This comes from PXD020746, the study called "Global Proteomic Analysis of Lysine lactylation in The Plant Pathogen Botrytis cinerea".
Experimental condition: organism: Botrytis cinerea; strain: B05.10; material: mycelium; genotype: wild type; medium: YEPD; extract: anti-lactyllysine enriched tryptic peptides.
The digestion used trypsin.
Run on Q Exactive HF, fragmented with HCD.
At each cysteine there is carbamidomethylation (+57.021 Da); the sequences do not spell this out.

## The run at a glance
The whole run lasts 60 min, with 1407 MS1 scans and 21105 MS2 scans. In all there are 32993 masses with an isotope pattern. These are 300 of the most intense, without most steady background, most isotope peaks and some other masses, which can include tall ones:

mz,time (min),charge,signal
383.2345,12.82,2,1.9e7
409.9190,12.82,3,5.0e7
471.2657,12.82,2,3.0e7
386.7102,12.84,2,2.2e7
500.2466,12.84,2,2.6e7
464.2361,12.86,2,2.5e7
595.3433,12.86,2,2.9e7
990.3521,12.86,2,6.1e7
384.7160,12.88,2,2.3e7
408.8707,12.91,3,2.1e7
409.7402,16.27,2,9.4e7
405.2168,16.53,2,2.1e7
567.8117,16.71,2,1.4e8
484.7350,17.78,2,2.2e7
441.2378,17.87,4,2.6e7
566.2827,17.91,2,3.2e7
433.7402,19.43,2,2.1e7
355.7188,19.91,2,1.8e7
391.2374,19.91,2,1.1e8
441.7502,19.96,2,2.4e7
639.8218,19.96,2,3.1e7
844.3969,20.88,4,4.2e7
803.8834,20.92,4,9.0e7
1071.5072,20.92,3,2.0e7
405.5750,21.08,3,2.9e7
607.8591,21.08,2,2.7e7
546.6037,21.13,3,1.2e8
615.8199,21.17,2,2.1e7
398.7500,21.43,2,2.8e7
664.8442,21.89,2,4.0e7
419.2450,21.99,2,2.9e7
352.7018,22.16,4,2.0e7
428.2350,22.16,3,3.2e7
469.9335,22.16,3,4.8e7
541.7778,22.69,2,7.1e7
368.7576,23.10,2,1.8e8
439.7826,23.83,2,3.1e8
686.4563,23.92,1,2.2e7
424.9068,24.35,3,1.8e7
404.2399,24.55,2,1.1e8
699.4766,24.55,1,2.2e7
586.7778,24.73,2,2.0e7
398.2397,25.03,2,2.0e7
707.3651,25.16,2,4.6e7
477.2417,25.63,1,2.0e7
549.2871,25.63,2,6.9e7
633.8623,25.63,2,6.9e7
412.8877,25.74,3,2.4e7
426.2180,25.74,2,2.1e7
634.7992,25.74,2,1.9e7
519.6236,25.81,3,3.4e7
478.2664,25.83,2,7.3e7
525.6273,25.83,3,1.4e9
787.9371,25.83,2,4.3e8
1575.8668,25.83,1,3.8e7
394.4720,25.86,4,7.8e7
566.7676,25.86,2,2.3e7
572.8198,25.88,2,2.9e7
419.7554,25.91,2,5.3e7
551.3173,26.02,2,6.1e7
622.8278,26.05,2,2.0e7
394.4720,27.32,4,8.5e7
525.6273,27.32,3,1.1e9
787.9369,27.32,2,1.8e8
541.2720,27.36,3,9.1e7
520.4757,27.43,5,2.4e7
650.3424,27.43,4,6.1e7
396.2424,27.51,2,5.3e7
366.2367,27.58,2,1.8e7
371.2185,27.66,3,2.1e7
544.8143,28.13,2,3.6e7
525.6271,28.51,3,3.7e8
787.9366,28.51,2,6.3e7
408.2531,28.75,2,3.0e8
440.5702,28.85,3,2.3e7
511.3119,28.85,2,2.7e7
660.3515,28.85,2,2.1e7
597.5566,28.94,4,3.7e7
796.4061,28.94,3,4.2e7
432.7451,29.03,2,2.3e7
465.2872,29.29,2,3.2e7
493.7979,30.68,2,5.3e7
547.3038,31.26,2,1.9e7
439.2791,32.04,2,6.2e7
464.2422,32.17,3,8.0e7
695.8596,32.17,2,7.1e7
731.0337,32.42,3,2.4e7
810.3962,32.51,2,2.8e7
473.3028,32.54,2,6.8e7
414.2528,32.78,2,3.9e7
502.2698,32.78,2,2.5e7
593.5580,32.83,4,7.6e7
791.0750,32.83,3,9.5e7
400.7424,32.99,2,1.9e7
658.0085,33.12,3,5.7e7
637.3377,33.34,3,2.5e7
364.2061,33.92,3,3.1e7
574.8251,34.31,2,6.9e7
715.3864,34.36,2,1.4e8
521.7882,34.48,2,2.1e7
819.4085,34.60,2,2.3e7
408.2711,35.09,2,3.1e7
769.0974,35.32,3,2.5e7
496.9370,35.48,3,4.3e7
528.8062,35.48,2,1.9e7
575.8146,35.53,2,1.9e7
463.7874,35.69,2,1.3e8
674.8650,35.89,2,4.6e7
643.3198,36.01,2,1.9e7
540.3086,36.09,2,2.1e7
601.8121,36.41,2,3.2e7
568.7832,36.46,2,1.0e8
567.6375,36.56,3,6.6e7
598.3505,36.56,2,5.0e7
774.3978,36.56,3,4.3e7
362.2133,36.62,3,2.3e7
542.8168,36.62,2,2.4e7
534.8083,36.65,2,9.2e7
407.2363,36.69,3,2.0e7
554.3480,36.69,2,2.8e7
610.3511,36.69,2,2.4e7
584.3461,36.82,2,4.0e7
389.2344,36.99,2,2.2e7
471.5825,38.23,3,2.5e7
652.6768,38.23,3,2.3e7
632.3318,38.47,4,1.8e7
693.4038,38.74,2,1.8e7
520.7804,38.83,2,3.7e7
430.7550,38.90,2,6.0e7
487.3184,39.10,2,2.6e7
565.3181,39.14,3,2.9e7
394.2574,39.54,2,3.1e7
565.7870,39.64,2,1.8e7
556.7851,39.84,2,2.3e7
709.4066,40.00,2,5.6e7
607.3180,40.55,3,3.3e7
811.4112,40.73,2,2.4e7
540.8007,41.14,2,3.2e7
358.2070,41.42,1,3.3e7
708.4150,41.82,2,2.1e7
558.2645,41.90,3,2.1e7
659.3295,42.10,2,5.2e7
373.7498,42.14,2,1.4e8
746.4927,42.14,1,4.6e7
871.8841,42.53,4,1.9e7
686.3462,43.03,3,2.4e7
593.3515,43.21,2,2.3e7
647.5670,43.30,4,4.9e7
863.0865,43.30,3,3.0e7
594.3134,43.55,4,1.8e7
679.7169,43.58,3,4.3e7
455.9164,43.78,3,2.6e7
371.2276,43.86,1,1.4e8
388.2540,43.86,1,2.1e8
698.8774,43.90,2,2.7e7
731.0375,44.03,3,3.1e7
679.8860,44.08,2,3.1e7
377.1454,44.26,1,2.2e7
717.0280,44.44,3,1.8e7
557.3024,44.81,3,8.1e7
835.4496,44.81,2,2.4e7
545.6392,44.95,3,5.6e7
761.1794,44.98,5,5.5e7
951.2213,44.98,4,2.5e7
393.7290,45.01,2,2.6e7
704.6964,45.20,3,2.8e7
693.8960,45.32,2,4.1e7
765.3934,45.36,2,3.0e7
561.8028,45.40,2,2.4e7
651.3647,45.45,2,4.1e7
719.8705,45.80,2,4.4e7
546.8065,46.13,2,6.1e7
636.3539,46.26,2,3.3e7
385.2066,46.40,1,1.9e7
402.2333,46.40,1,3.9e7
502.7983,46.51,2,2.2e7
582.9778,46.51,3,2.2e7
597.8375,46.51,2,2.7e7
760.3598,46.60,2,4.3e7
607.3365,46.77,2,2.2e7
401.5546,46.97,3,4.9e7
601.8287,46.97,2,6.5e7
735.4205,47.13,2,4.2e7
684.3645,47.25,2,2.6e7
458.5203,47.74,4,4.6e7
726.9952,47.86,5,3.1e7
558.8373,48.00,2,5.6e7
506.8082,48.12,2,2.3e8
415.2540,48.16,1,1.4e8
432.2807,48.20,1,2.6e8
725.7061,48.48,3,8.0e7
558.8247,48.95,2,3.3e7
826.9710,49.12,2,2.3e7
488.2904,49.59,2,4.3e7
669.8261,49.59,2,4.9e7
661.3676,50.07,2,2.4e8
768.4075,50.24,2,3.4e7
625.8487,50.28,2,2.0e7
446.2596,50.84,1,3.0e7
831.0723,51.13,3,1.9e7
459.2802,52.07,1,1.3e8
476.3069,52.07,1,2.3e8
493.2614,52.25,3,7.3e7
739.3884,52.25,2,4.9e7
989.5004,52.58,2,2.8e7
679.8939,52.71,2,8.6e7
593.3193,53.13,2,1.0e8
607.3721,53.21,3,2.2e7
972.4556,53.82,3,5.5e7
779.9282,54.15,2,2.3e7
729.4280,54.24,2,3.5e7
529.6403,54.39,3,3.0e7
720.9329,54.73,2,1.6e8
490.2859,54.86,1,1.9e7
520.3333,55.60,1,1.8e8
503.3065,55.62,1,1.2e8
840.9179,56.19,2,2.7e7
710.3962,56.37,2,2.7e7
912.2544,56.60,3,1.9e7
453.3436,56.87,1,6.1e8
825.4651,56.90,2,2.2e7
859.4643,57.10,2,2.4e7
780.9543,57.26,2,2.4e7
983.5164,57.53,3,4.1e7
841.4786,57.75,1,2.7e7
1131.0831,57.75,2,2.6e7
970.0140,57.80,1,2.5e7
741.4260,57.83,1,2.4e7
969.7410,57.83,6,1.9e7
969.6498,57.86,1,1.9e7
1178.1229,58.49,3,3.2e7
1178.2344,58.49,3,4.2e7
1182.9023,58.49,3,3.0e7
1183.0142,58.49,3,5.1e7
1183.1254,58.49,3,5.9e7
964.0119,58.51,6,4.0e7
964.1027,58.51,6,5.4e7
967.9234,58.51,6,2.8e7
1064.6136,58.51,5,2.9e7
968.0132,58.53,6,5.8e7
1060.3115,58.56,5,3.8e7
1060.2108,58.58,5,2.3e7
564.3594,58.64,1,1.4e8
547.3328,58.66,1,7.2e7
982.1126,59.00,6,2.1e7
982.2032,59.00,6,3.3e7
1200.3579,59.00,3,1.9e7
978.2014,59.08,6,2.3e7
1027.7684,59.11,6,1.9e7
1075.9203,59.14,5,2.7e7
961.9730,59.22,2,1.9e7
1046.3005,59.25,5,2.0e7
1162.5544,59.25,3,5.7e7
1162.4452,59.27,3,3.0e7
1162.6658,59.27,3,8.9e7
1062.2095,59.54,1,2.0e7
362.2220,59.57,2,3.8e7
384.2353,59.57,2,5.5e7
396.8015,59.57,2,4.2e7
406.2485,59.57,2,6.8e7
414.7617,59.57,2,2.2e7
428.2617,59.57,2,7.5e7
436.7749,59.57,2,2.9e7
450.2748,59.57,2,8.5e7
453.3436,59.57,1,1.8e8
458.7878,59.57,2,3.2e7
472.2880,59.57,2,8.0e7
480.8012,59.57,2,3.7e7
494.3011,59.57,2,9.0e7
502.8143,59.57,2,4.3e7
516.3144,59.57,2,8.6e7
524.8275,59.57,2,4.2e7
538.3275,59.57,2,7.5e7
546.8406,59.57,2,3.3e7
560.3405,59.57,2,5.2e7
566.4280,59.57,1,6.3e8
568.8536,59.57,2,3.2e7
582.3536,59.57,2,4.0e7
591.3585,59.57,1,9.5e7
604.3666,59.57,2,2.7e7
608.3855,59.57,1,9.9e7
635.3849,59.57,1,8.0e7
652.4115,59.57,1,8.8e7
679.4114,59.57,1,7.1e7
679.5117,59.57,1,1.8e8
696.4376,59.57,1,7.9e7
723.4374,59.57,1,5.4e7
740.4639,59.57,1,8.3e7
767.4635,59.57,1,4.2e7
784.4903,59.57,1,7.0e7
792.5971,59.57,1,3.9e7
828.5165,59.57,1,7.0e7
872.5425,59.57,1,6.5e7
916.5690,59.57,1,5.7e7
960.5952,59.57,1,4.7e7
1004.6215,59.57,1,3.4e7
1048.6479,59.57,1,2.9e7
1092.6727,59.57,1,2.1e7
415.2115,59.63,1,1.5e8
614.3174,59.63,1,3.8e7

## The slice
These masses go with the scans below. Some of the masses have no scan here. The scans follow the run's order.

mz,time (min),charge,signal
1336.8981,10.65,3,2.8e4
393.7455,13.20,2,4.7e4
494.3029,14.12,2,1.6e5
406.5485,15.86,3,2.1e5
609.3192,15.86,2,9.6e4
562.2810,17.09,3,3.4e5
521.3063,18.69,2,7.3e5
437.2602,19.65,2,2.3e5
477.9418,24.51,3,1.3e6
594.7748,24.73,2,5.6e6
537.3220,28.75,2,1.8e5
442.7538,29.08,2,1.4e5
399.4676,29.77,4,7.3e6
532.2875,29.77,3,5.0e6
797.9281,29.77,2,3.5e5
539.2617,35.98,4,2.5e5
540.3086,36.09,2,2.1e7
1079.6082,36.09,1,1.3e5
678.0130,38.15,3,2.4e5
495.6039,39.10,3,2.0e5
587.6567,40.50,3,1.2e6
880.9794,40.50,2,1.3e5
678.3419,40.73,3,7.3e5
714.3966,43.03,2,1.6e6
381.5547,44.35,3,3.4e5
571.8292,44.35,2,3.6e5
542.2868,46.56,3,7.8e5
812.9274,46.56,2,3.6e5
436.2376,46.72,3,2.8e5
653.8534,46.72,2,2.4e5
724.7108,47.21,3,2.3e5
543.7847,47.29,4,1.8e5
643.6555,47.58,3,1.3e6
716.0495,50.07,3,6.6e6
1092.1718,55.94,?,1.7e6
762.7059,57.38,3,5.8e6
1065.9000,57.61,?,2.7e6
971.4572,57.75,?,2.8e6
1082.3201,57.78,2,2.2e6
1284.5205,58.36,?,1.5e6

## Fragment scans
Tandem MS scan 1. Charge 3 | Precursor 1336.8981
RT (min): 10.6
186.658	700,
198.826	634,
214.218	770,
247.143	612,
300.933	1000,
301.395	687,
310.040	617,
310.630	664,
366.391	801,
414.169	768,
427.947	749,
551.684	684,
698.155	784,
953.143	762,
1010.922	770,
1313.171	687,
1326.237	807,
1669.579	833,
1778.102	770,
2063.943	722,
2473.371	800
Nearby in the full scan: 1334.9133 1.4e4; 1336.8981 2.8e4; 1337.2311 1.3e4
Peak assignments: none made
Leading candidate: no peptide assigned

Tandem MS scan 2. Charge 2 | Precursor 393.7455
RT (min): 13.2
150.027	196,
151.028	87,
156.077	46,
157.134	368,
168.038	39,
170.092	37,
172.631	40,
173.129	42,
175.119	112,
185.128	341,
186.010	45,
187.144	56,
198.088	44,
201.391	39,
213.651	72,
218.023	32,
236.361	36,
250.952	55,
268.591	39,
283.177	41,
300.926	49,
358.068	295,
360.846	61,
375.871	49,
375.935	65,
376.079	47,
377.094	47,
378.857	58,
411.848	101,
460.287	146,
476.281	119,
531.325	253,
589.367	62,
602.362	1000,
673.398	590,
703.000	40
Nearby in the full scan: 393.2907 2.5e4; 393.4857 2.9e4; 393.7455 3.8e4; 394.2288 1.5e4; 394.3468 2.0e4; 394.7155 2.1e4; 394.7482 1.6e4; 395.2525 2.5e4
Peak assignments: 602.36 [y(5)], 673.40 [y(6)], 157.13 [a(2)], 185.13 [b(2)], 531.33 [y(4)], 460.29 [y(3)], 175.12 [y(1)]
Leading candidate: LAAAK[+86.0368]AR (confidence 40%); IAAAK[+86.0368]AR (confidence 40%); LAATLAAR (confidence 5%)

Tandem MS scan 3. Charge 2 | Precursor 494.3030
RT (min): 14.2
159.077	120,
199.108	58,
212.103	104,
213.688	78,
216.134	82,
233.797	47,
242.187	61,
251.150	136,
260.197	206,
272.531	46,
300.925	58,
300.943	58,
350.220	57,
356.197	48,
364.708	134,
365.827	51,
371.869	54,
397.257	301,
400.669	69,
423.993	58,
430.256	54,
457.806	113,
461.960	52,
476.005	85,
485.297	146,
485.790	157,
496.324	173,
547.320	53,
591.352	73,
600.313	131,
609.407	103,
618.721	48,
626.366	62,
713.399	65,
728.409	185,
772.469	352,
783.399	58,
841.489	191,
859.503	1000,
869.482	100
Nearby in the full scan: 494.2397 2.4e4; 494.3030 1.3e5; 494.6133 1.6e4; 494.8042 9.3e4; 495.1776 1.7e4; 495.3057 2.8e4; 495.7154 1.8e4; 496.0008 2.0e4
Peak assignments: 859.50 [y(7)], 772.47 [y(6)], 397.26 [y(3)], 260.20 [y(2)], 841.49 [b(7)], 728.41 [b(6)], 496.32 [y(4)], 485.79 [precursor-NH3^2], 485.30 [precursor-H2O^2], 251.15 [int. HL], 364.71 [b(6)^2], 609.41 [y(5)], 216.13 [b(2)], 591.35 [b(5)], 242.19 [y(2)-H2O], 199.11 [b(2)-NH3], 350.22 [int. LVH], 430.26 [y(7)^2], 356.20 [b(6)-NH3^2]
Leading candidate: KSYLVHLK (confidence 99%)

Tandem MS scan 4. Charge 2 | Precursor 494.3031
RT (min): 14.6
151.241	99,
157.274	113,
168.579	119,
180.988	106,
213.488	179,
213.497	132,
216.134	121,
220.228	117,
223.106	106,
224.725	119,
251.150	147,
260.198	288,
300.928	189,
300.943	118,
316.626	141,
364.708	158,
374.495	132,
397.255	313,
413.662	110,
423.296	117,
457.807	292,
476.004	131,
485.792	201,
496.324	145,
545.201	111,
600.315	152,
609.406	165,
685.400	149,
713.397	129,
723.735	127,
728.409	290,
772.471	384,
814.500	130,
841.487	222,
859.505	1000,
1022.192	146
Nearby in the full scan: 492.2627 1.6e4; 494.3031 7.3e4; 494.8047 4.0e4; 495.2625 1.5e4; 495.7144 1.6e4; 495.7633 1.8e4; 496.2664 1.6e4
The same precursor as scan 3 and at about the same time. The peaks in common include scan 3's b(6)^2, b(7), y(2), y(3), y(4), y(5), y(6) and y(7).
Peak assignments: 859.51 [y(7)], 772.47 [y(6)], 397.26 [y(3)], 728.41 [b(6)], 260.20 [y(2)], 841.49 [b(7)], 485.79 [precursor-NH3^2], 609.41 [y(5)], 364.71 [b(6)^2], 251.15 [int. HL], 496.32 [y(4)], 216.13 [b(2)]
Leading candidate: KSYLVHLK (confidence 99%)

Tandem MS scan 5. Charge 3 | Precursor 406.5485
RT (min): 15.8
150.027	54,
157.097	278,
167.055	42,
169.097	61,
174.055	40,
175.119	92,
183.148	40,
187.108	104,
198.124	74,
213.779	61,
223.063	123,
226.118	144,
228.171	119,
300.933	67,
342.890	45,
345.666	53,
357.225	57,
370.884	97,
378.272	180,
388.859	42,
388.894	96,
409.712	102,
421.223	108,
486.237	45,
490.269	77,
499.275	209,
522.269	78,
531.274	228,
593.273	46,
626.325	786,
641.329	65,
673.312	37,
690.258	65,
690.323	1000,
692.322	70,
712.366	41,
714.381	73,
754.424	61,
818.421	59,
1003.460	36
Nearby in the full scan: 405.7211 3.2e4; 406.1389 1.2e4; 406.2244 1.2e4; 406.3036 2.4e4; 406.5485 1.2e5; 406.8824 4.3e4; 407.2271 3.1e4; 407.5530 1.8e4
Peak assignments: 690.32 [y(6)], 626.33 [y(6)-CH4SO], 157.10 [b(2)], 531.27 [y(10)^2], 499.28 [y(10)-CH4SO^2], 228.17 [int. VK], 421.22 [y(3)], 187.11 [int. SV], 409.71 [y(7)^2], 175.12 [y(1)], 522.27 [b(11)^2], 754.42 [y(7)-CH4SO], 169.10 [int. SV-H2O], 818.42 [y(7)], 357.23 [y(3)-CH4SO], 345.67 [y(6)^2], 593.27 [y(5)]
Leading candidate: GVGSVKPGDVM[+15.9949]R (confidence 90%)

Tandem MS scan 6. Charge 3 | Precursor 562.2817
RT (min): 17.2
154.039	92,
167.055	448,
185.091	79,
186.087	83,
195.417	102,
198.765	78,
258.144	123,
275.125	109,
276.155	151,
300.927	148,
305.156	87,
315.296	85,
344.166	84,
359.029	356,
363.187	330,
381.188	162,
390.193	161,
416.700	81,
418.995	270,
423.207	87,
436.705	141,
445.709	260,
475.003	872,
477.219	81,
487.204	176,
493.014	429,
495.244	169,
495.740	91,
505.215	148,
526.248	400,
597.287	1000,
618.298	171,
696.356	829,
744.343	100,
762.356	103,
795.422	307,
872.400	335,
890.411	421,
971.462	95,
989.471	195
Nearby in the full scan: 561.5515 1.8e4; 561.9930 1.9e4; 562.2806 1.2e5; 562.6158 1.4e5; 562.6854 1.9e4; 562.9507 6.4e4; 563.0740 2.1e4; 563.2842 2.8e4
Peak assignments: 597.29 [y(5)], 696.36 [y(6)], 890.41 [b(8)], 526.25 [y(4)], 872.40 [b(8)-H2O], 363.19 [y(3)], 795.42 [y(7)], 445.71 [b(8)^2], 989.47 [b(9)], 487.20 [b(4)-H2O], 618.30 [b(5)], 495.24 [b(9)^2], 276.16 [y(2)], 505.22 [b(4)], 436.71 [b(8)-H2O^2], 258.14 [y(2)-H2O], 275.13 [int. HH], 762.36 [b(7)], 744.34 [b(7)-H2O], 971.46 [b(9)-H2O], 344.17 [b(6)-H2O^2], 186.09 [int. GQ], 477.22 [a(4)]
Leading candidate: ETHHISGQVVAYSEK (confidence 99%)

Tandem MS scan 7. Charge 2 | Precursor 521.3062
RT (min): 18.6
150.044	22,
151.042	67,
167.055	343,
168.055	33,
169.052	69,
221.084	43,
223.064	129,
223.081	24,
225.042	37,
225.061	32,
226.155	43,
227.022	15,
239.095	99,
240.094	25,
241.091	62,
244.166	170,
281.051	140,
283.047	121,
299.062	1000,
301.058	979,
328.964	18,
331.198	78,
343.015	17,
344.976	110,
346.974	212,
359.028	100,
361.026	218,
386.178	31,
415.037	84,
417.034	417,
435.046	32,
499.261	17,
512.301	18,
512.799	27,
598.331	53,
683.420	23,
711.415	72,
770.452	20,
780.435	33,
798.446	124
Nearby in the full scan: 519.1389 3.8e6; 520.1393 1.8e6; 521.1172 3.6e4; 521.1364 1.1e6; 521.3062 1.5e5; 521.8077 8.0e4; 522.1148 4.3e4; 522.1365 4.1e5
Peak assignments: 244.17 [y(2)], 798.45 [b(7)], 331.20 [y(3)], 711.42 [b(6)], 598.33 [b(5)], 226.16 [y(2)-H2O], 780.44 [b(7)-H2O], 386.18 [b(3)], 683.42 [a(6)], 770.45 [a(7)], 512.30 [precursor-H2O^2], 499.26 [b(4)]
Leading candidate: RNDIVISPK (confidence 85%); something unlisted (confidence 15%)

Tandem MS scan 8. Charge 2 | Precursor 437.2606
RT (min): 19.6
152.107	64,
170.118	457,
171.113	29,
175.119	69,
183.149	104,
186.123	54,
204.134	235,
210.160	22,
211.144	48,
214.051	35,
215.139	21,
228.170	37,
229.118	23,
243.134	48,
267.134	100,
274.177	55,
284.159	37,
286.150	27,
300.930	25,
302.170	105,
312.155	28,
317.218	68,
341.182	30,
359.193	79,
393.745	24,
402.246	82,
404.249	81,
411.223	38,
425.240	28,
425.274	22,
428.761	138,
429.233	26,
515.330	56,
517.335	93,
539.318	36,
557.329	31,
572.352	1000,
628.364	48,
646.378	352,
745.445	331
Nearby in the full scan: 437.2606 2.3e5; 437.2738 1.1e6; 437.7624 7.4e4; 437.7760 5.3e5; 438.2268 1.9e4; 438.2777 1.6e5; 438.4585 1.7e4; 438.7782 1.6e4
Peak assignments: 572.35 [y(5)], 302.17 [b(2)], 402.25 [y(3)], 359.19 [b(3)], 175.12 [y(1)], 515.33 [y(4)], 274.18 [a(2)], 284.16 [b(2)-H2O], 341.18 [b(3)-H2O], 286.15 [y(2)-NH3], 393.75 [y(6)^2]
Leading candidate: SK[+86.0368]GLVQR (confidence 90%)

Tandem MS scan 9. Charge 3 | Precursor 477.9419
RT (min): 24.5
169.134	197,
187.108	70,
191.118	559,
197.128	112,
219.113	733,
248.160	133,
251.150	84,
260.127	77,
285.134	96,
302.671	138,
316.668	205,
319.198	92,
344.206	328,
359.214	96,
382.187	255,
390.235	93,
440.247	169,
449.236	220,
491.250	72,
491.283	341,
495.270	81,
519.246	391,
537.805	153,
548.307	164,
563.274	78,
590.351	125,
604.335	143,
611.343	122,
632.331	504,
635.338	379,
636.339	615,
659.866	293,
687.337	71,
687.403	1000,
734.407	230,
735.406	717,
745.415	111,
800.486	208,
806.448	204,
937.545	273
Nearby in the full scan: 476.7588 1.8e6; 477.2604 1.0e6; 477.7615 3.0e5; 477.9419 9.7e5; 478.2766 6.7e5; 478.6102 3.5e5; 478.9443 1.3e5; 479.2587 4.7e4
Peak assignments: 687.40 [y(7)], 632.33 [b(5)], 519.25 [int. PFHH], 491.28 [y(5)], 344.21 [y(7)^2], 659.87 [y(12)^2], 937.55 [y(9)], 382.19 [int. PFH], 800.49 [y(8)], 316.67 [b(5)^2], 169.13 [int. PV-CO], 440.25 [y(12)^3], 548.31 [b(10)-H2O^2], 537.81 [y(10)^2], 604.34 [a(5)], 248.16 [y(2)], 590.35 [y(6)], 611.34 [y(11)^2], 197.13 [int. PV], 745.42 [b(6)], 285.13 [int. FH], 390.24 [y(4)], 319.20 [y(3)], 251.15 [int. HL], 495.27 [b(4)], 187.11 [y(4)-NH3^2]
Leading candidate: IPFHHLPVTAATK (confidence 99%)

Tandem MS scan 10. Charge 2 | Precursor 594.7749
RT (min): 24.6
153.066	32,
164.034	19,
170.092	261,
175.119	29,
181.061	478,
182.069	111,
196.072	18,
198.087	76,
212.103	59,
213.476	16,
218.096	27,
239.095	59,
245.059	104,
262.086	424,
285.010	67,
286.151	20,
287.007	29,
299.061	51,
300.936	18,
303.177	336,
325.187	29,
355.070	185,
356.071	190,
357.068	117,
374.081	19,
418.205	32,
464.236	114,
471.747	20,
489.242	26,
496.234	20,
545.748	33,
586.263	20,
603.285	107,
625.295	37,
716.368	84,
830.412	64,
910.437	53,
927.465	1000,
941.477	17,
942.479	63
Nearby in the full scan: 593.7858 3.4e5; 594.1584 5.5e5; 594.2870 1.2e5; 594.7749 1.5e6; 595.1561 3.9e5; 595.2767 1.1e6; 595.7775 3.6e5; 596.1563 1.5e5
Peak assignments: none made
Leading candidate: unidentified

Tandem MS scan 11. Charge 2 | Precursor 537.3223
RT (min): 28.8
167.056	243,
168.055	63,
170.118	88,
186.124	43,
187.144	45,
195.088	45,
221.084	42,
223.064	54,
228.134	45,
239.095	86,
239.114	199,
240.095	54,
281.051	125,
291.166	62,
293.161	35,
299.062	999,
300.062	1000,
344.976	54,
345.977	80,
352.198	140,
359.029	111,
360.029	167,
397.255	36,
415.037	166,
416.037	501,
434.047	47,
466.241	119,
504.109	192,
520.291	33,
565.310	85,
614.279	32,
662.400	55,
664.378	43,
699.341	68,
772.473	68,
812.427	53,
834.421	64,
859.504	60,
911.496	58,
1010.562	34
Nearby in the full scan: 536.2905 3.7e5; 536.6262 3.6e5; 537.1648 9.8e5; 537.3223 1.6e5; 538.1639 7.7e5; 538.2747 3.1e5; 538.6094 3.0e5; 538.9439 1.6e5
Peak assignments: 772.47 [y(6)], 859.50 [y(7)], 187.14 [a(1)], 397.26 [y(3)]
Leading candidate: K[+86.0368]SYLVHLK (confidence 40%); something unlisted (confidence 60%)

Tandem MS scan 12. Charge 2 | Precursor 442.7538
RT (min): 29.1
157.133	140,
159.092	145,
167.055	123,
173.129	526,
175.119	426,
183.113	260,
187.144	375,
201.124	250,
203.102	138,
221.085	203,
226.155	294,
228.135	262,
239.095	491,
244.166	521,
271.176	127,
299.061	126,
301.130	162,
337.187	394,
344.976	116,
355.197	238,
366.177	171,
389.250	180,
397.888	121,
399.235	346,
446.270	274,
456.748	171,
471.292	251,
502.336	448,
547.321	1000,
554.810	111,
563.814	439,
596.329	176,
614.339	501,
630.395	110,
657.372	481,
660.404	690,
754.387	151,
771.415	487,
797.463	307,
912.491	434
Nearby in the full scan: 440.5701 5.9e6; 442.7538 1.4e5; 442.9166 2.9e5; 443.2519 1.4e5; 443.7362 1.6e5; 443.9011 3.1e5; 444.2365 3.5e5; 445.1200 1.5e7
Peak assignments: 244.17 [y(2)], 771.42 [y(6)], 657.37 [y(5)], 226.16 [y(2)-H2O], 228.14 [b(2)], 471.29 [y(4)], 355.20 [y(3)-NH3], 754.39 [y(6)-NH3], 159.09 [imm. W]
Leading candidate: INWVQPK (confidence 85%); something unlisted (confidence 15%)

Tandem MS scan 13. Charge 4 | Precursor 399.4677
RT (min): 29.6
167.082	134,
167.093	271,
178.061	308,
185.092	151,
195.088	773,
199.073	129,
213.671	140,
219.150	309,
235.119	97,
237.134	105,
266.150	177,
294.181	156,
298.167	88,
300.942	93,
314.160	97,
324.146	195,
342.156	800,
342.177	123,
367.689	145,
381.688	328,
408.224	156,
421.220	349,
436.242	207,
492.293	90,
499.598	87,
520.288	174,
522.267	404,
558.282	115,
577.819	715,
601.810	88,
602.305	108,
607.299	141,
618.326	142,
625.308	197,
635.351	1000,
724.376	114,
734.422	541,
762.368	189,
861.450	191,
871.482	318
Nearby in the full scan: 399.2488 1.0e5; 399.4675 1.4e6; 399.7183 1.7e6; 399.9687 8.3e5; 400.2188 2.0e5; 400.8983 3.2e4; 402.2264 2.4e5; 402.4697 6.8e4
Peak assignments: 635.35 [y(5)], 342.16 [int. FGH], 195.09 [int. GH], 577.82 [y(10)^2], 734.42 [y(6)], 522.27 [y(4)], 421.22 [int. HPSV], 871.48 [y(7)], 219.15 [a(2)], 167.09 [int. GH-CO], 436.24 [y(7)^2], 625.31 [b(6)], 520.29 [y(9)-H2O^2], 294.18 [y(2)], 408.22 [y(3)], 185.09 [int. PS], 618.33 [y(5)-NH3], 607.30 [b(6)-H2O], 167.08 [int. PS-H2O], 342.18 [int. LNN], 724.38 [b(7)], 237.13 [int. VH], 235.12 [int. HP]
Leading candidate: VFGHPSVHVLNNFK (confidence 99%)

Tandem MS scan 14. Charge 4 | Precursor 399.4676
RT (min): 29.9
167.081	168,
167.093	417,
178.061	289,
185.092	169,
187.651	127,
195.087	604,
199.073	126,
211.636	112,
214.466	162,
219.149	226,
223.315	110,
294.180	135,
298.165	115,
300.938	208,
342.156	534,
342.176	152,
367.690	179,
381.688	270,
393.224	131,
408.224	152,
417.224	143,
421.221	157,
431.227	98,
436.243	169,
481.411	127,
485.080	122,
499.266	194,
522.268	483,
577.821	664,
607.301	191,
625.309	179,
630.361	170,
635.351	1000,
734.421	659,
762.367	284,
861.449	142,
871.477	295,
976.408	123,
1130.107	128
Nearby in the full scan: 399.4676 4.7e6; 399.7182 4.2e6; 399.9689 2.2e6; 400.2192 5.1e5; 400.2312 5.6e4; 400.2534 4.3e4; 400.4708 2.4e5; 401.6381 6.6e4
Same precursor as scan 13 and at about the same time. Recurring here: that scan's y(2), y(3), y(4), y(5), y(6), y(7), y(7)^2 and y(10)^2.
Peak assignments: 635.35 [y(5)], 577.82 [y(10)^2], 734.42 [y(6)], 195.09 [int. GH], 342.16 [int. FGH], 522.27 [y(4)], 167.09 [int. GH-CO], 871.48 [y(7)], 219.15 [a(2)], 499.27 [y(13)^3], 607.30 [b(6)-H2O], 625.31 [b(6)], 436.24 [y(7)^2], 185.09 [int. PS], 167.08 [int. PS-H2O], 421.22 [int. HPSV], 342.18 [int. LNN], 408.22 [y(3)], 294.18 [y(2)]
Leading candidate: VFGHPSVHVLNNFK (confidence 99%)

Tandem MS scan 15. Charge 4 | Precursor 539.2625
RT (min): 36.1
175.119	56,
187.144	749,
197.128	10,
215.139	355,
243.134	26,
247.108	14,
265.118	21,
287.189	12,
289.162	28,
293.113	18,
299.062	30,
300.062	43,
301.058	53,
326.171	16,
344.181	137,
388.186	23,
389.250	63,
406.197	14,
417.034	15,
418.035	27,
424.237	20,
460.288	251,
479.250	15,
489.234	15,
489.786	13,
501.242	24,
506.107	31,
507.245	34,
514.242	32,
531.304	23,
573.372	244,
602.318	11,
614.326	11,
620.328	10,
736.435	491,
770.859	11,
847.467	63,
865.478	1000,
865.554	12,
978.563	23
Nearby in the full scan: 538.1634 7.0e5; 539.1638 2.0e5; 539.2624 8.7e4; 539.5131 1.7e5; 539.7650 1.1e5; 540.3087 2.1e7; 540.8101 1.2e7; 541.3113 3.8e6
Peak assignments: 175.12 [y(1)], 514.24 [b(12)^3], 289.16 [y(2)], 501.24 [y(4)], 770.86 [b(12)^2], 614.33 [y(5)]
Leading candidate: RYEGWFHQLHADLPDNR (confidence 90%)

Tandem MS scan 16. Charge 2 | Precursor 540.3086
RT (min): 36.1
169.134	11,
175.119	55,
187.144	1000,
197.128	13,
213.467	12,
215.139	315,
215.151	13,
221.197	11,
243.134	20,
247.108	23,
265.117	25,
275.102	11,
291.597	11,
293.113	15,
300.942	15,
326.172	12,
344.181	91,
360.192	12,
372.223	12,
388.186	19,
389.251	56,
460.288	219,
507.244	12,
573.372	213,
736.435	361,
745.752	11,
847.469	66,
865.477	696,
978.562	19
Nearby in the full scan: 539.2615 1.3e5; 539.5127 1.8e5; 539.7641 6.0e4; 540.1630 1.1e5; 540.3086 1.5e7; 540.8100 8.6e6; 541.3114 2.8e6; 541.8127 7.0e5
Peak assignments: 187.14 [a(2)], 865.48 [y(6)], 736.44 [y(5)], 215.14 [b(2)], 460.29 [y(3)], 573.37 [y(4)], 344.18 [b(3)], 847.47 [y(6)-H2O], 389.25 [y(2)], 175.12 [y(1)], 265.12 [int. EY-CO], 243.13 [int. LE], 978.56 [y(7)], 293.11 [int. EY], 197.13 [b(2)-H2O], 326.17 [b(3)-H2O], 507.24 [b(4)], 372.22 [y(2)-NH3], 275.10 [int. EY-H2O]
Leading candidate: TLEYLAK[+86.0368]R (confidence 90%)

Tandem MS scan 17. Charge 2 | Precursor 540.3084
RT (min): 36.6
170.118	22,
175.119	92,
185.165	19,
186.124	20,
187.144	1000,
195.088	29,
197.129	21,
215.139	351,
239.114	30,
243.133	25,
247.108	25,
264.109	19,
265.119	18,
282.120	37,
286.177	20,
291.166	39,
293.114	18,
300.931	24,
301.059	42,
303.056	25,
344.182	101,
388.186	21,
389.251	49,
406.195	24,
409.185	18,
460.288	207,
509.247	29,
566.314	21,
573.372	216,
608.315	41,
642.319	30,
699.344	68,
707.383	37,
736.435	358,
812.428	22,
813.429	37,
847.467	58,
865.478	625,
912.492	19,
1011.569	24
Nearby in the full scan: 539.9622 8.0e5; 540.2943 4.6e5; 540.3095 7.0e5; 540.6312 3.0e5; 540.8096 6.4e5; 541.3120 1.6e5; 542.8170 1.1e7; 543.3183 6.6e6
The same precursor as scan 16 and at about the same time. The peaks in common include that scan's b(2), b(3), y(1), y(2), y(3), y(4), y(5) and y(6).
Peak assignments: 187.14 [a(2)], 865.48 [y(6)], 736.44 [y(5)], 215.14 [b(2)], 573.37 [y(4)], 460.29 [y(3)], 344.18 [b(3)], 175.12 [y(1)], 847.47 [y(6)-H2O], 389.25 [y(2)], 243.13 [int. LE], 406.20 [int. LEY], 388.19 [int. LEY-H2O], 197.13 [b(2)-H2O], 286.18 [int. AK[+86.0368]], 265.12 [int. EY-CO], 293.11 [int. EY]
Leading candidate: TLEYLAK[+86.0368]R (confidence 90%)

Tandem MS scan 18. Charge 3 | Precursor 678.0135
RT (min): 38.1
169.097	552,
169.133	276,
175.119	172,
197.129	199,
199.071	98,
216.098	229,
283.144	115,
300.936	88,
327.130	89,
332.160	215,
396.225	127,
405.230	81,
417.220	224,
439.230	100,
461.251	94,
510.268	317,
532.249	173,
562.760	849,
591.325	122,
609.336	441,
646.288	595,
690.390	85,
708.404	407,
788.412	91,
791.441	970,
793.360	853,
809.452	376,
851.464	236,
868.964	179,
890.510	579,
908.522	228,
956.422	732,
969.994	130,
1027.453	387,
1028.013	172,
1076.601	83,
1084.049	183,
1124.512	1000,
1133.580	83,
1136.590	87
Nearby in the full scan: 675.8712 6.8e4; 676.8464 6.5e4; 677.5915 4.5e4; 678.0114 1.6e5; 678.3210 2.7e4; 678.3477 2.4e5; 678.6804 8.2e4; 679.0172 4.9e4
Peak assignments: 1124.51 [y(9)], 791.44 [b(8)-H2O], 793.36 [y(6)], 562.76 [y(9)^2], 956.42 [y(7)], 646.29 [y(5)], 890.51 [b(9)-H2O], 169.10 [int. PA], 609.34 [b(6)], 708.40 [b(7)], 1027.45 [y(8)], 809.45 [b(8)], 510.27 [b(5)], 169.13 [int. VP-CO], 908.52 [b(9)], 417.22 [y(3)], 332.16 [int. PAY], 197.13 [int. VP], 532.25 [y(4)], 175.12 [y(1)], 396.23 [b(8)-H2O^2], 591.33 [b(6)-H2O], 439.23 [b(4)], 690.39 [b(7)-H2O], 1076.60 [b(11)], 405.23 [b(8)^2]
Leading candidate: TVTHAVVTVPAYFNDNQR (confidence 99%)

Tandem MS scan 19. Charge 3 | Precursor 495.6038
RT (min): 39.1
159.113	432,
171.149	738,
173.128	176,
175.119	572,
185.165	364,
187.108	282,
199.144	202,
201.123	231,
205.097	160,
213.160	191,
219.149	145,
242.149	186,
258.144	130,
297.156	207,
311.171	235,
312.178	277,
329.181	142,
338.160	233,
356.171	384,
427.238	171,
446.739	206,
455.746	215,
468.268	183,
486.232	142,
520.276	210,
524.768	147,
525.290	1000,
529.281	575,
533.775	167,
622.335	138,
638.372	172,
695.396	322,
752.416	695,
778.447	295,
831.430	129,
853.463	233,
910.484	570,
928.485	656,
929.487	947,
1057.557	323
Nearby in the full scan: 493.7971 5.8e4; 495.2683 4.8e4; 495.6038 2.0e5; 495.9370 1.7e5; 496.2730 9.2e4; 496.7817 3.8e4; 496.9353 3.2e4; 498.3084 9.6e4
Peak assignments: 525.29 [y(5)], 752.42 [y(8)], 529.28 [y(11)^2], 175.12 [y(1)], 910.48 [y(10)], 159.11 [int. SV-CO], 1057.56 [y(11)], 695.40 [y(7)], 187.11 [int. SV], 312.18 [y(2)], 311.17 [b(4)-H2O], 853.46 [y(9)], 201.12 [int. IS], 455.75 [y(10)^2], 520.28 [y(11)-H2O^2], 446.74 [y(10)-H2O^2], 242.15 [b(3)], 468.27 [y(4)], 173.13 [int. IS-CO], 638.37 [y(6)], 427.24 [y(9)^2], 205.10 [int. FG], 329.18 [b(4)], 622.34 [y(13)^2], 258.14 [int. GIS]
Leading candidate: AGISVFGTGGLGGVHR (confidence 99%)

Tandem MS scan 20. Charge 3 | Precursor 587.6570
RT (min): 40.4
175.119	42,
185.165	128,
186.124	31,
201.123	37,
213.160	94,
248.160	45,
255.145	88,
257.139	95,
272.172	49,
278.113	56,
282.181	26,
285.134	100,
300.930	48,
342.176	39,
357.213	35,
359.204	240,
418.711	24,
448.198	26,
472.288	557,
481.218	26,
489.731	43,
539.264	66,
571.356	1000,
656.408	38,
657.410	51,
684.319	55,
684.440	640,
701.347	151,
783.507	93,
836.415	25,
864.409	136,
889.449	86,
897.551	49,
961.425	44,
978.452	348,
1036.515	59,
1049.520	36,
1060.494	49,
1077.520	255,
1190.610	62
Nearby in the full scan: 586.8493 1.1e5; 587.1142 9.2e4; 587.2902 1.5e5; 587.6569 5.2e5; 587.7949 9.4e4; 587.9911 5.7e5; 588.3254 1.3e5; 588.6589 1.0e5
Peak assignments: 571.36 [y(5)], 684.44 [y(6)], 472.29 [y(4)], 978.45 [b(8)], 1077.52 [b(9)], 359.20 [y(3)], 701.35 [b(6)], 864.41 [b(7)], 185.17 [int. VI-CO], 213.16 [int. VI], 783.51 [y(7)], 255.15 [y(2)-NH3], 539.26 [b(9)^2], 1190.61 [b(10)], 278.11 [int. NY], 684.32 [b(6)-NH3], 1060.49 [b(9)-NH3], 272.17 [y(2)], 897.55 [y(8)], 961.43 [b(8)-NH3], 489.73 [b(8)^2], 175.12 [y(1)], 342.18 [y(3)-NH3], 201.12 [int. IS], 1049.52 [a(9)], 357.21 [b(3)], 481.22 [b(8)-NH3^2], 836.42 [a(7)]
Leading candidate: KLDTENYNVIVISPR (confidence 99%)

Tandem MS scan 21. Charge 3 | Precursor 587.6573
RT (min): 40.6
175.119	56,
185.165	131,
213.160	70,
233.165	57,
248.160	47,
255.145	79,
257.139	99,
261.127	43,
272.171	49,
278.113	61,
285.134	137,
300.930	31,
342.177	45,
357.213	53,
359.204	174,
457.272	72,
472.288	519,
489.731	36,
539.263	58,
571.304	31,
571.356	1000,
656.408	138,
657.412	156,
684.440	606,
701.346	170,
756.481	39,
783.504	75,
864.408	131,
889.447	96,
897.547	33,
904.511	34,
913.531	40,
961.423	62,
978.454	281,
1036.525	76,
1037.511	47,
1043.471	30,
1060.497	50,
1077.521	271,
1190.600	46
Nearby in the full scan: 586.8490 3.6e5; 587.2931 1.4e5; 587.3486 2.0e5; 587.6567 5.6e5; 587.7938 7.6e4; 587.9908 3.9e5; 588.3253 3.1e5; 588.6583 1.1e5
Same precursor as scan 20 and at about the same time. Recurring here: scan 20's y(1), y(2), y(3), y(4), y(5), y(6), y(7) and y(8).
Peak assignments: 571.36 [y(5)], 684.44 [y(6)], 472.29 [y(4)], 978.45 [b(8)], 1077.52 [b(9)], 359.20 [y(3)], 701.35 [b(6)], 185.17 [int. VI-CO], 864.41 [b(7)], 255.15 [y(2)-NH3], 783.50 [y(7)], 213.16 [int. VI], 961.42 [b(8)-NH3], 278.11 [int. NY], 539.26 [b(9)^2], 175.12 [y(1)], 357.21 [b(3)], 1060.50 [b(9)-NH3], 272.17 [y(2)], 1190.60 [b(10)], 342.18 [y(3)-NH3], 489.73 [b(8)^2], 897.55 [y(8)]
Leading candidate: KLDTENYNVIVISPR (confidence 99%)

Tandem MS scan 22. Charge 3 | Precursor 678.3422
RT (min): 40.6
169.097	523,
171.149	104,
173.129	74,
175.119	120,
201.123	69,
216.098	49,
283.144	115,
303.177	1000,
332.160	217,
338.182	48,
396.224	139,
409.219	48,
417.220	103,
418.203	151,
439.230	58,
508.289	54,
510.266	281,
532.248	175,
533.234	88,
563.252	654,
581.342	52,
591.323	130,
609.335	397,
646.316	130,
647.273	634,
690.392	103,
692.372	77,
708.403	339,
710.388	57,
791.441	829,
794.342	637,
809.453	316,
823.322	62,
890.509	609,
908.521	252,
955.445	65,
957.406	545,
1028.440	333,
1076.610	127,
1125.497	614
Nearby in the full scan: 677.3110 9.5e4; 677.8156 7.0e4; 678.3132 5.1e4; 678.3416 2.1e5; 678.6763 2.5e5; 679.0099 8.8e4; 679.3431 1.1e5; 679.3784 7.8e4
Relative to scan 18, the neutral mass is about 0.99 Da heavier. Shared peaks include that scan's b(4), b(5), b(6), b(7), b(8), b(9), b(11) and y(1). Shifted by that mass: scan 18's y(3) to 418.20, y(4) to 533.23, y(5) to 647.27, y(6) to 794.34, y(7) to 957.41.
Peak assignments: 303.18 [y(2)], 791.44 [b(8)-H2O], 563.25 [y(9)^2], 794.34 [y(6)], 647.27 [y(5)], 1125.50 [y(9)], 890.51 [b(9)-H2O], 957.41 [y(7)], 169.10 [int. PA], 609.34 [b(6)], 708.40 [b(7)], 1028.44 [y(8)], 809.45 [b(8)], 510.27 [b(5)], 908.52 [b(9)], 332.16 [int. PAY], 418.20 [y(3)], 396.22 [b(8)-H2O^2], 591.32 [b(6)-H2O], 1076.61 [b(11)], 175.12 [y(1)], 690.39 [b(7)-H2O], 533.23 [y(4)], 173.13 [a(2)], 201.12 [b(2)], 439.23 [b(4)], 581.34 [a(6)], 338.18 [int. VTH], 409.22 [int. VTHA]
Leading candidate: TVTHAVVTVPAYFNDN[+0.9840]QR (confidence 85%); TVTHAVVTVPAYFN[+0.9840]DNQR (confidence 15%)
The fragments leave the site open.

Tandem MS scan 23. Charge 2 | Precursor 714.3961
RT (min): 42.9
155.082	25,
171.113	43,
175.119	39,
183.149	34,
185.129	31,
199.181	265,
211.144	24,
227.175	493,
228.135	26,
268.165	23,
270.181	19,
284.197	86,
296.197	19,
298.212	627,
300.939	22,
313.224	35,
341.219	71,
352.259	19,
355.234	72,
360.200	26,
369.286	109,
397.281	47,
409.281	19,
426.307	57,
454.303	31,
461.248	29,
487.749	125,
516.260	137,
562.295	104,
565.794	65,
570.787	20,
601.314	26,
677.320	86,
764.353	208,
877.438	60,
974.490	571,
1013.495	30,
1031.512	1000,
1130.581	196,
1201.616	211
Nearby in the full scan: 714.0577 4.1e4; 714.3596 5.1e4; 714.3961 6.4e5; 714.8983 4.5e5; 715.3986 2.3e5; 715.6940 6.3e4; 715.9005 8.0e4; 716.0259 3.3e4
Peak assignments: 1031.51 [y(10)], 298.21 [b(3)], 974.49 [y(9)], 227.18 [b(2)], 199.18 [a(2)], 1201.62 [y(12)], 764.35 [y(7)], 1130.58 [y(11)], 516.26 [y(10)^2], 487.75 [y(9)^2], 369.29 [a(4)], 562.30 [y(5)], 677.32 [y(6)], 284.20 [int. LAV], 341.22 [int. LAVG], 565.79 [y(11)^2], 877.44 [y(8)], 426.31 [a(5)], 397.28 [b(4)], 171.11 [int. AV], 175.12 [y(1)], 183.15 [int. PL-CO], 185.13 [int. LA], 454.30 [b(5)], 1013.50 [y(10)-H2O], 461.25 [y(4)], 228.14 [int. AVG], 601.31 [y(12)^2], 360.20 [y(3)], 155.08 [int. GP], 211.14 [int. PL], 268.17 [int. GPL]
Leading candidate: LLAVGPLSDTTGQR (confidence 99%)

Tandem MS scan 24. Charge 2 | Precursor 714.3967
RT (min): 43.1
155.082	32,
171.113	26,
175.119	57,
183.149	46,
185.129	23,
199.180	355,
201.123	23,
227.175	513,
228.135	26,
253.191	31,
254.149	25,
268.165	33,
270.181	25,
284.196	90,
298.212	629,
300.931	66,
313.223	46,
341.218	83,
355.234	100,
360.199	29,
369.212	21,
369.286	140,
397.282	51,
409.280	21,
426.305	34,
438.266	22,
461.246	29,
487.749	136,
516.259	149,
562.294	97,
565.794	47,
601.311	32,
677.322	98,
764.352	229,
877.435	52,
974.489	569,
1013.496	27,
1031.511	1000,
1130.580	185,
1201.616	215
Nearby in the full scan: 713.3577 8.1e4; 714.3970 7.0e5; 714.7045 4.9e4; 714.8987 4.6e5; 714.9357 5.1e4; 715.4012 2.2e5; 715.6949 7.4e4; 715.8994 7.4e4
The same precursor as scan 23 and at about the same time. The peaks in common include that scan's y(9), y(9)^2, y(10), y(10)^2, y(11), y(11)^2, y(12) and y(12)^2.
Peak assignments: 1031.51 [y(10)], 298.21 [b(3)], 974.49 [y(9)], 227.18 [b(2)], 199.18 [a(2)], 764.35 [y(7)], 1201.62 [y(12)], 1130.58 [y(11)], 516.26 [y(10)^2], 369.29 [a(4)], 487.75 [y(9)^2], 677.32 [y(6)], 562.29 [y(5)], 284.20 [int. LAV], 341.22 [int. LAVG], 175.12 [y(1)], 877.44 [y(8)], 397.28 [b(4)], 565.79 [y(11)^2], 268.17 [int. GPL], 155.08 [int. GP], 601.31 [y(12)^2], 360.20 [y(3)], 461.25 [y(4)], 1013.50 [y(10)-H2O], 171.11 [int. AV], 228.14 [int. AVG], 254.15 [int. VGP], 185.13 [int. LA], 201.12 [int. LS]
Leading candidate: LLAVGPLSDTTGQR (confidence 99%)

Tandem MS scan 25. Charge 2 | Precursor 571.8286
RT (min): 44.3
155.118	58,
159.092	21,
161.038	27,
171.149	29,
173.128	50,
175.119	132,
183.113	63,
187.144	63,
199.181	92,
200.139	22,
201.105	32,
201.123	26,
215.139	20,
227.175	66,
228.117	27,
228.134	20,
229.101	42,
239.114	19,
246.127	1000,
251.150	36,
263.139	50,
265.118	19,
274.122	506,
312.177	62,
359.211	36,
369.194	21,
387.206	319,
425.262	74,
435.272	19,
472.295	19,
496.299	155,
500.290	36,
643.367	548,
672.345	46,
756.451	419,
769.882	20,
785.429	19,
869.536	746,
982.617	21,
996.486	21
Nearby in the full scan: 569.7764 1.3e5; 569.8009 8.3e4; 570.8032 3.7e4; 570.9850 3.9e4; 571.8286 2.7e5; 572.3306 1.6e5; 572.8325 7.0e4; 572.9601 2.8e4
Peak assignments: 246.13 [a(2)], 869.54 [y(7)], 643.37 [y(5)], 274.12 [b(2)], 756.45 [y(6)], 387.21 [b(3)], 496.30 [y(4)], 175.12 [y(1)], 199.18 [int. IL-CO], 425.26 [y(3)], 227.18 [int. IL], 312.18 [y(2)], 500.29 [b(4)], 251.15 [int. IH], 359.21 [a(3)], 369.19 [b(3)-H2O], 982.62 [y(8)], 435.27 [y(7)^2], 472.30 [a(4)]
Leading candidate: CILIFAIHR (confidence 99%)

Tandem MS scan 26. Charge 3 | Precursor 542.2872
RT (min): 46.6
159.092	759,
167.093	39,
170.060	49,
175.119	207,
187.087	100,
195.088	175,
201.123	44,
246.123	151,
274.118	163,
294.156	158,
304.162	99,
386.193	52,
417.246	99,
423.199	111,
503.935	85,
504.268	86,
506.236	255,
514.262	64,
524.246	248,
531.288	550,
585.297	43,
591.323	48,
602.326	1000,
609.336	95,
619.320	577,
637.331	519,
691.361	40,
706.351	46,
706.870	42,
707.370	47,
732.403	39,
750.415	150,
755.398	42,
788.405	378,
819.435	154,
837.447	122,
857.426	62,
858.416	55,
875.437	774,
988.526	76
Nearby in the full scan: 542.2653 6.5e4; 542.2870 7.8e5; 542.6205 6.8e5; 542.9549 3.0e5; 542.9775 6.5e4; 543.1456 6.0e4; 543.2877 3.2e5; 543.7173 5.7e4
Peak assignments: 602.33 [y(5)], 875.44 [y(7)], 159.09 [imm. W], 619.32 [b(6)-H2O], 531.29 [y(4)], 637.33 [b(6)], 788.41 [y(6)], 506.24 [b(5)-H2O], 524.25 [b(5)], 175.12 [y(1)], 195.09 [b(2)], 274.12 [int. SW], 294.16 [b(3)], 819.44 [b(8)-H2O], 246.12 [int. SW-CO], 750.42 [b(7)], 837.45 [b(8)], 423.20 [b(4)], 304.16 [y(2)], 417.25 [y(3)], 609.34 [a(6)], 988.53 [y(8)], 514.26 [y(4)-NH3], 857.43 [y(7)-H2O], 858.42 [y(7)-NH3], 386.19 [y(6)-NH3^2], 707.37 [y(12)-NH3^2], 201.12 [int. IS], 585.30 [y(5)-NH3], 167.09 [a(2)], 732.40 [b(7)-H2O]
Leading candidate: GHVETIISWANLER (confidence 99%)

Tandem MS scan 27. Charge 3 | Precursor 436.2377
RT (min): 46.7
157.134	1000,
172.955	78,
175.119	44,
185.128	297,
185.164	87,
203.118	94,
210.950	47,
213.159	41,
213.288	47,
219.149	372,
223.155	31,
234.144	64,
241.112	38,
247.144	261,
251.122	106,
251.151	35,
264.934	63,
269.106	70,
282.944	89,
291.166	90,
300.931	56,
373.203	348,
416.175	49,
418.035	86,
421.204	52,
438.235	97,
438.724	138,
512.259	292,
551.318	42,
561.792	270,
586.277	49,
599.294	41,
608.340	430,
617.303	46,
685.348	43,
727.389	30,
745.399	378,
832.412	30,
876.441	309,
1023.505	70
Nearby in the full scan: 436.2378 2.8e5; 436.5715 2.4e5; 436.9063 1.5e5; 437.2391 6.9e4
Peak assignments: 157.13 [a(2)], 608.34 [y(6)], 745.40 [y(7)], 219.15 [int. VF-CO], 373.20 [y(7)^2], 876.44 [y(8)], 185.13 [b(2)], 512.26 [y(9)^2], 561.79 [y(10)^2], 247.14 [int. VF], 438.72 [y(8)^2], 438.24 [y(4)], 291.17 [y(3)], 185.16 [int. IV-CO], 269.11 [int. MH], 1023.51 [y(9)], 234.14 [y(2)], 421.20 [y(4)-NH3], 416.18 [int. FMH], 551.32 [y(5)], 213.16 [int. IV], 241.11 [int. MH-CO], 727.39 [y(7)-H2O]
Leading candidate: AIVFMHGLFGSK (confidence 99%)

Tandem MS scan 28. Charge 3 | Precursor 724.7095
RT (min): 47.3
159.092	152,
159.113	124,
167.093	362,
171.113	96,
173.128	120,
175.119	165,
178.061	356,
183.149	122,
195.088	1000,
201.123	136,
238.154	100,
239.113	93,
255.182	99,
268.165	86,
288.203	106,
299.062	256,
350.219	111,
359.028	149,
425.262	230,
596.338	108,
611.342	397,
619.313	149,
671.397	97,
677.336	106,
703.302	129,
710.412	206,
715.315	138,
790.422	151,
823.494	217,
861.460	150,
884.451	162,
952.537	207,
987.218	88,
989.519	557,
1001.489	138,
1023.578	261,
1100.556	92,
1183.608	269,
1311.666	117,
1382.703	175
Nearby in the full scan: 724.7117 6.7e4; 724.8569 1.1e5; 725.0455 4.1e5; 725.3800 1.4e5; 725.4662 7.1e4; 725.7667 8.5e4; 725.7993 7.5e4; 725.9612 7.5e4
Peak assignments: 195.09 [b(2)], 989.52 [b(11)], 611.34 [y(4)], 167.09 [a(2)], 1183.61 [y(9)], 1023.58 [y(8)], 425.26 [y(3)], 823.49 [y(6)], 952.54 [y(7)], 710.41 [y(5)], 1382.70 [y(11)], 175.12 [y(1)], 884.45 [y(16)^2], 159.09 [imm. W], 790.42 [b(9)], 861.46 [b(10)], 1311.67 [y(10)], 677.34 [b(8)], 288.20 [y(2)], 171.11 [int. LG], 268.17 [int. PLG]
Leading candidate: GHPLGASGIAQCAELVWHLR (confidence 99%)

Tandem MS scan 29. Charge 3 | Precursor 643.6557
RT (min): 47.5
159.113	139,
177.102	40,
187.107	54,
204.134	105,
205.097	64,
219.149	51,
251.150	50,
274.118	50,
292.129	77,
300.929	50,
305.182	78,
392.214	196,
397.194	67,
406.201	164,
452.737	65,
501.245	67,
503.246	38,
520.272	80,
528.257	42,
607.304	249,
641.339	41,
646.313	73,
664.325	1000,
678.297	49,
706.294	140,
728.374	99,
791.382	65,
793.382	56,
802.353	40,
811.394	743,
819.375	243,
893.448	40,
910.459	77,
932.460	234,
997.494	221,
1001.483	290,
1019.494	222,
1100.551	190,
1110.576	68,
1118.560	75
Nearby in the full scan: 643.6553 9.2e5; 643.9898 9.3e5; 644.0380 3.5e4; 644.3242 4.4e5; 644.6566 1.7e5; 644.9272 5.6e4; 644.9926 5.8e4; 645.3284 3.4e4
Peak assignments: 664.33 [y(7)], 811.39 [y(8)], 1001.48 [b(9)-H2O], 607.30 [y(6)], 819.38 [b(7)], 932.46 [b(8)], 1019.49 [b(9)], 997.49 [y(10)], 392.21 [y(4)], 1100.55 [b(10)-H2O], 406.20 [y(8)^2], 706.29 [b(6)], 204.13 [y(2)], 520.27 [y(5)], 305.18 [y(3)], 292.13 [b(3)], 910.46 [y(9)], 1118.56 [b(10)], 646.31 [y(7)-H2O], 1110.58 [y(11)], 397.19 [y(8)-H2O^2], 501.25 [b(9)-H2O^2], 791.38 [a(7)], 205.10 [int. GF], 793.38 [y(8)-H2O], 187.11 [y(2)-NH3], 251.15 [int. HL], 274.12 [b(3)-H2O], 678.30 [a(6)], 528.26 [int. NYHL], 177.10 [int. GF-CO], 802.35 [b(7)-NH3], 503.25 [y(5)-NH3]
Leading candidate: SGFNYHLISVFGSQSTGK (confidence 99%)

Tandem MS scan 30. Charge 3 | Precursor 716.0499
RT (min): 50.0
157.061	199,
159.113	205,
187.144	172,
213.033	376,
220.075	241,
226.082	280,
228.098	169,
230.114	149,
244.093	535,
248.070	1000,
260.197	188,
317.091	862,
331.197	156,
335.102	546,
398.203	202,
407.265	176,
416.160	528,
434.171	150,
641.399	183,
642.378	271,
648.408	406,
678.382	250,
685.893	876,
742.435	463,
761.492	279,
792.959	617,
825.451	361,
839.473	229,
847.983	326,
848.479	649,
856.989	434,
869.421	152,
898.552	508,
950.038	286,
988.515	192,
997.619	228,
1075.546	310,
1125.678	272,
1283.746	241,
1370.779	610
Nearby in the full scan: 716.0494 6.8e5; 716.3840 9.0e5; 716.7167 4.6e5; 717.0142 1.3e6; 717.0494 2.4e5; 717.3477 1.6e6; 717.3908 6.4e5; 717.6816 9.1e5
Peak assignments: 248.07 [b(2)], 685.89 [y(14)^2], 317.09 [b(3)-H2O], 848.48 [y(17)-NH3^2], 792.96 [y(16)^2], 1370.78 [y(14)], 335.10 [b(3)], 416.16 [b(4)-H2O], 898.55 [y(8)], 742.44 [y(15)^2], 856.99 [y(17)^2], 648.41 [y(6)], 847.98 [y(17)-H2O^2], 950.04 [y(19)^2], 761.49 [y(7)], 1125.68 [y(11)], 642.38 [y(13)^2], 220.08 [a(2)], 1283.75 [y(13)], 997.62 [y(9)], 260.20 [y(2)], 407.27 [y(3)], 434.17 [b(4)], 230.11 [int. QT]
Leading candidate: SCSVQTISGTGAVHLGALFIK (confidence 99%)
Probable co-eluting peptide: YSSHQPSSSLSYFSFLSPK, 3+, precursor 717.01. Ions: 331.20 [y(3)], 678.38 [y(6)], 825.45 [y(7)], 988.52 [y(8)], 1075.55 [y(9)]

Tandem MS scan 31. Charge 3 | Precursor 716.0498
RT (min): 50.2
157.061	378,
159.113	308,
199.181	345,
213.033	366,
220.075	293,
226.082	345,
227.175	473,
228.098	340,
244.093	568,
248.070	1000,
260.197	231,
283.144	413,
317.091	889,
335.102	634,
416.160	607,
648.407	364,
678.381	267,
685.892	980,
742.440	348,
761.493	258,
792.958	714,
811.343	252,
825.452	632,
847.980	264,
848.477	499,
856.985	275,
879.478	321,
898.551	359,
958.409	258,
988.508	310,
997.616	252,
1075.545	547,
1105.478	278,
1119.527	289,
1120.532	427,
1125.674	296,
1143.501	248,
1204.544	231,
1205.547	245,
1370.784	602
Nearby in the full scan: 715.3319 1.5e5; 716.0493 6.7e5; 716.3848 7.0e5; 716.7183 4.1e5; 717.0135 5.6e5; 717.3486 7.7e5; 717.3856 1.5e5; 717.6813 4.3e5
The same precursor as scan 30 and at about the same time. The peaks in common include that scan's y(8), y(9), y(11), y(14), y(14)^2, y(15)^2, y(16)^2 and y(17)^2.
Peak assignments: 248.07 [b(2)], 685.89 [y(14)^2], 317.09 [b(3)-H2O], 792.96 [y(16)^2], 335.10 [b(3)], 416.16 [b(4)-H2O], 1370.78 [y(14)], 848.48 [y(17)-NH3^2], 648.41 [y(6)], 898.55 [y(8)], 742.44 [y(15)^2], 1125.67 [y(11)], 220.08 [a(2)], 856.99 [y(17)^2], 847.98 [y(17)-H2O^2], 761.49 [y(7)], 997.62 [y(9)], 260.20 [y(2)]
Leading candidate: SCSVQTISGTGAVHLGALFIK (confidence 99%)
Probable co-eluting peptide: YSSHQPSSSLSYFSFLSPK, 3+, precursor 717.01. Ions: 678.38 [y(6)], 825.45 [y(7)], 988.51 [y(8)], 1075.55 [y(9)]

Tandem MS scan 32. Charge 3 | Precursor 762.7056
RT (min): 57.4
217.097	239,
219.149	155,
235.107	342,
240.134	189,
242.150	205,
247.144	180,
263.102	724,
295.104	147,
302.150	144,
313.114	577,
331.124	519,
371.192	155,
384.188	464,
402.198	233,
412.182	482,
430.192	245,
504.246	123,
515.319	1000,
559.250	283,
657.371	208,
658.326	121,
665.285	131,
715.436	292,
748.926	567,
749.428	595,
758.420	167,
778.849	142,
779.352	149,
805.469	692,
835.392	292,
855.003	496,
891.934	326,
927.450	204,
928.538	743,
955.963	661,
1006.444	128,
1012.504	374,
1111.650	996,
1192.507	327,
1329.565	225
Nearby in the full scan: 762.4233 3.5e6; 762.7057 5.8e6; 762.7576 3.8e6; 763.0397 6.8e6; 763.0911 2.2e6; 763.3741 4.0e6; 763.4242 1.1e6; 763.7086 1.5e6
Peak assignments: 263.10 [b(2)], 955.96 [y(18)^2], 313.11 [int. ESN-H2O], 331.12 [int. ESN], 1012.50 [y(19)^2], 235.11 [a(2)], 1192.51 [y(11)], 891.93 [y(16)^2], 835.39 [y(15)^2], 1329.57 [y(12)], 242.15 [int. LGA], 927.45 [y(17)^2], 779.35 [y(14)^2 M+1], 778.85 [y(14)^2], 665.29 [y(12)^2], 1006.44 [y(9)], 504.25 [b(5)]
Leading candidate: FDLGALLNLHGESNTDEQGQK (confidence 90%)

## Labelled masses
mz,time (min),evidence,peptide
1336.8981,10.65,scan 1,unknown
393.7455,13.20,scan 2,LAAAK[+86.0368]AR (only a guess)
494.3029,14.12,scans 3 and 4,KSYLVHLK
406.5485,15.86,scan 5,GVGSVKPGDVM[+15.9949]R
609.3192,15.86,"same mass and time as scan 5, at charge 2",GVGSVKPGDVM[+15.9949]R
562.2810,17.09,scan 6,ETHHISGQVVAYSEK
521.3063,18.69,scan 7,RNDIVISPK
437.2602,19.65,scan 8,SK[+86.0368]GLVQR
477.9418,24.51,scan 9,IPFHHLPVTAATK
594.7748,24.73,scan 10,unknown
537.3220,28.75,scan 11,K[+86.0368]SYLVHLK (only a guess)
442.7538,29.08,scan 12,INWVQPK
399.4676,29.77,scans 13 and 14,VFGHPSVHVLNNFK
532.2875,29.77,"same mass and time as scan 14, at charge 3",VFGHPSVHVLNNFK
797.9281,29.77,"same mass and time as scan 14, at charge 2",VFGHPSVHVLNNFK
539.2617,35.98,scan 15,RYEGWFHQLHADLPDNR
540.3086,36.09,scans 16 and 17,TLEYLAK[+86.0368]R
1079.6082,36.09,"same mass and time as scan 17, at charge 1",TLEYLAK[+86.0368]R
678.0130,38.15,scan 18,TVTHAVVTVPAYFNDNQR
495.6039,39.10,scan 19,AGISVFGTGGLGGVHR
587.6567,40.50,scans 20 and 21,KLDTENYNVIVISPR
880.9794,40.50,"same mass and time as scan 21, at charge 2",KLDTENYNVIVISPR
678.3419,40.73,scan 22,TVTHAVVTVPAYFNDN[+0.9840]QR (site uncertain)
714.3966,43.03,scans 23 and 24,LLAVGPLSDTTGQR
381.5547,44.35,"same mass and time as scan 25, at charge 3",CILIFAIHR
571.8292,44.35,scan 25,CILIFAIHR
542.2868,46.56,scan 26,GHVETIISWANLER
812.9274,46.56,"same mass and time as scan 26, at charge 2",GHVETIISWANLER
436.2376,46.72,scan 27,AIVFMHGLFGSK
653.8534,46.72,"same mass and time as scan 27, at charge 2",AIVFMHGLFGSK
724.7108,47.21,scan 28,GHPLGASGIAQCAELVWHLR
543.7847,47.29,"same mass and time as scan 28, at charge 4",GHPLGASGIAQCAELVWHLR
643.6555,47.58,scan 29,SGFNYHLISVFGSQSTGK
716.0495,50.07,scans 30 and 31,SCSVQTISGTGAVHLGALFIK
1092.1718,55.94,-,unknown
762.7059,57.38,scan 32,FDLGALLNLHGESNTDEQGQK
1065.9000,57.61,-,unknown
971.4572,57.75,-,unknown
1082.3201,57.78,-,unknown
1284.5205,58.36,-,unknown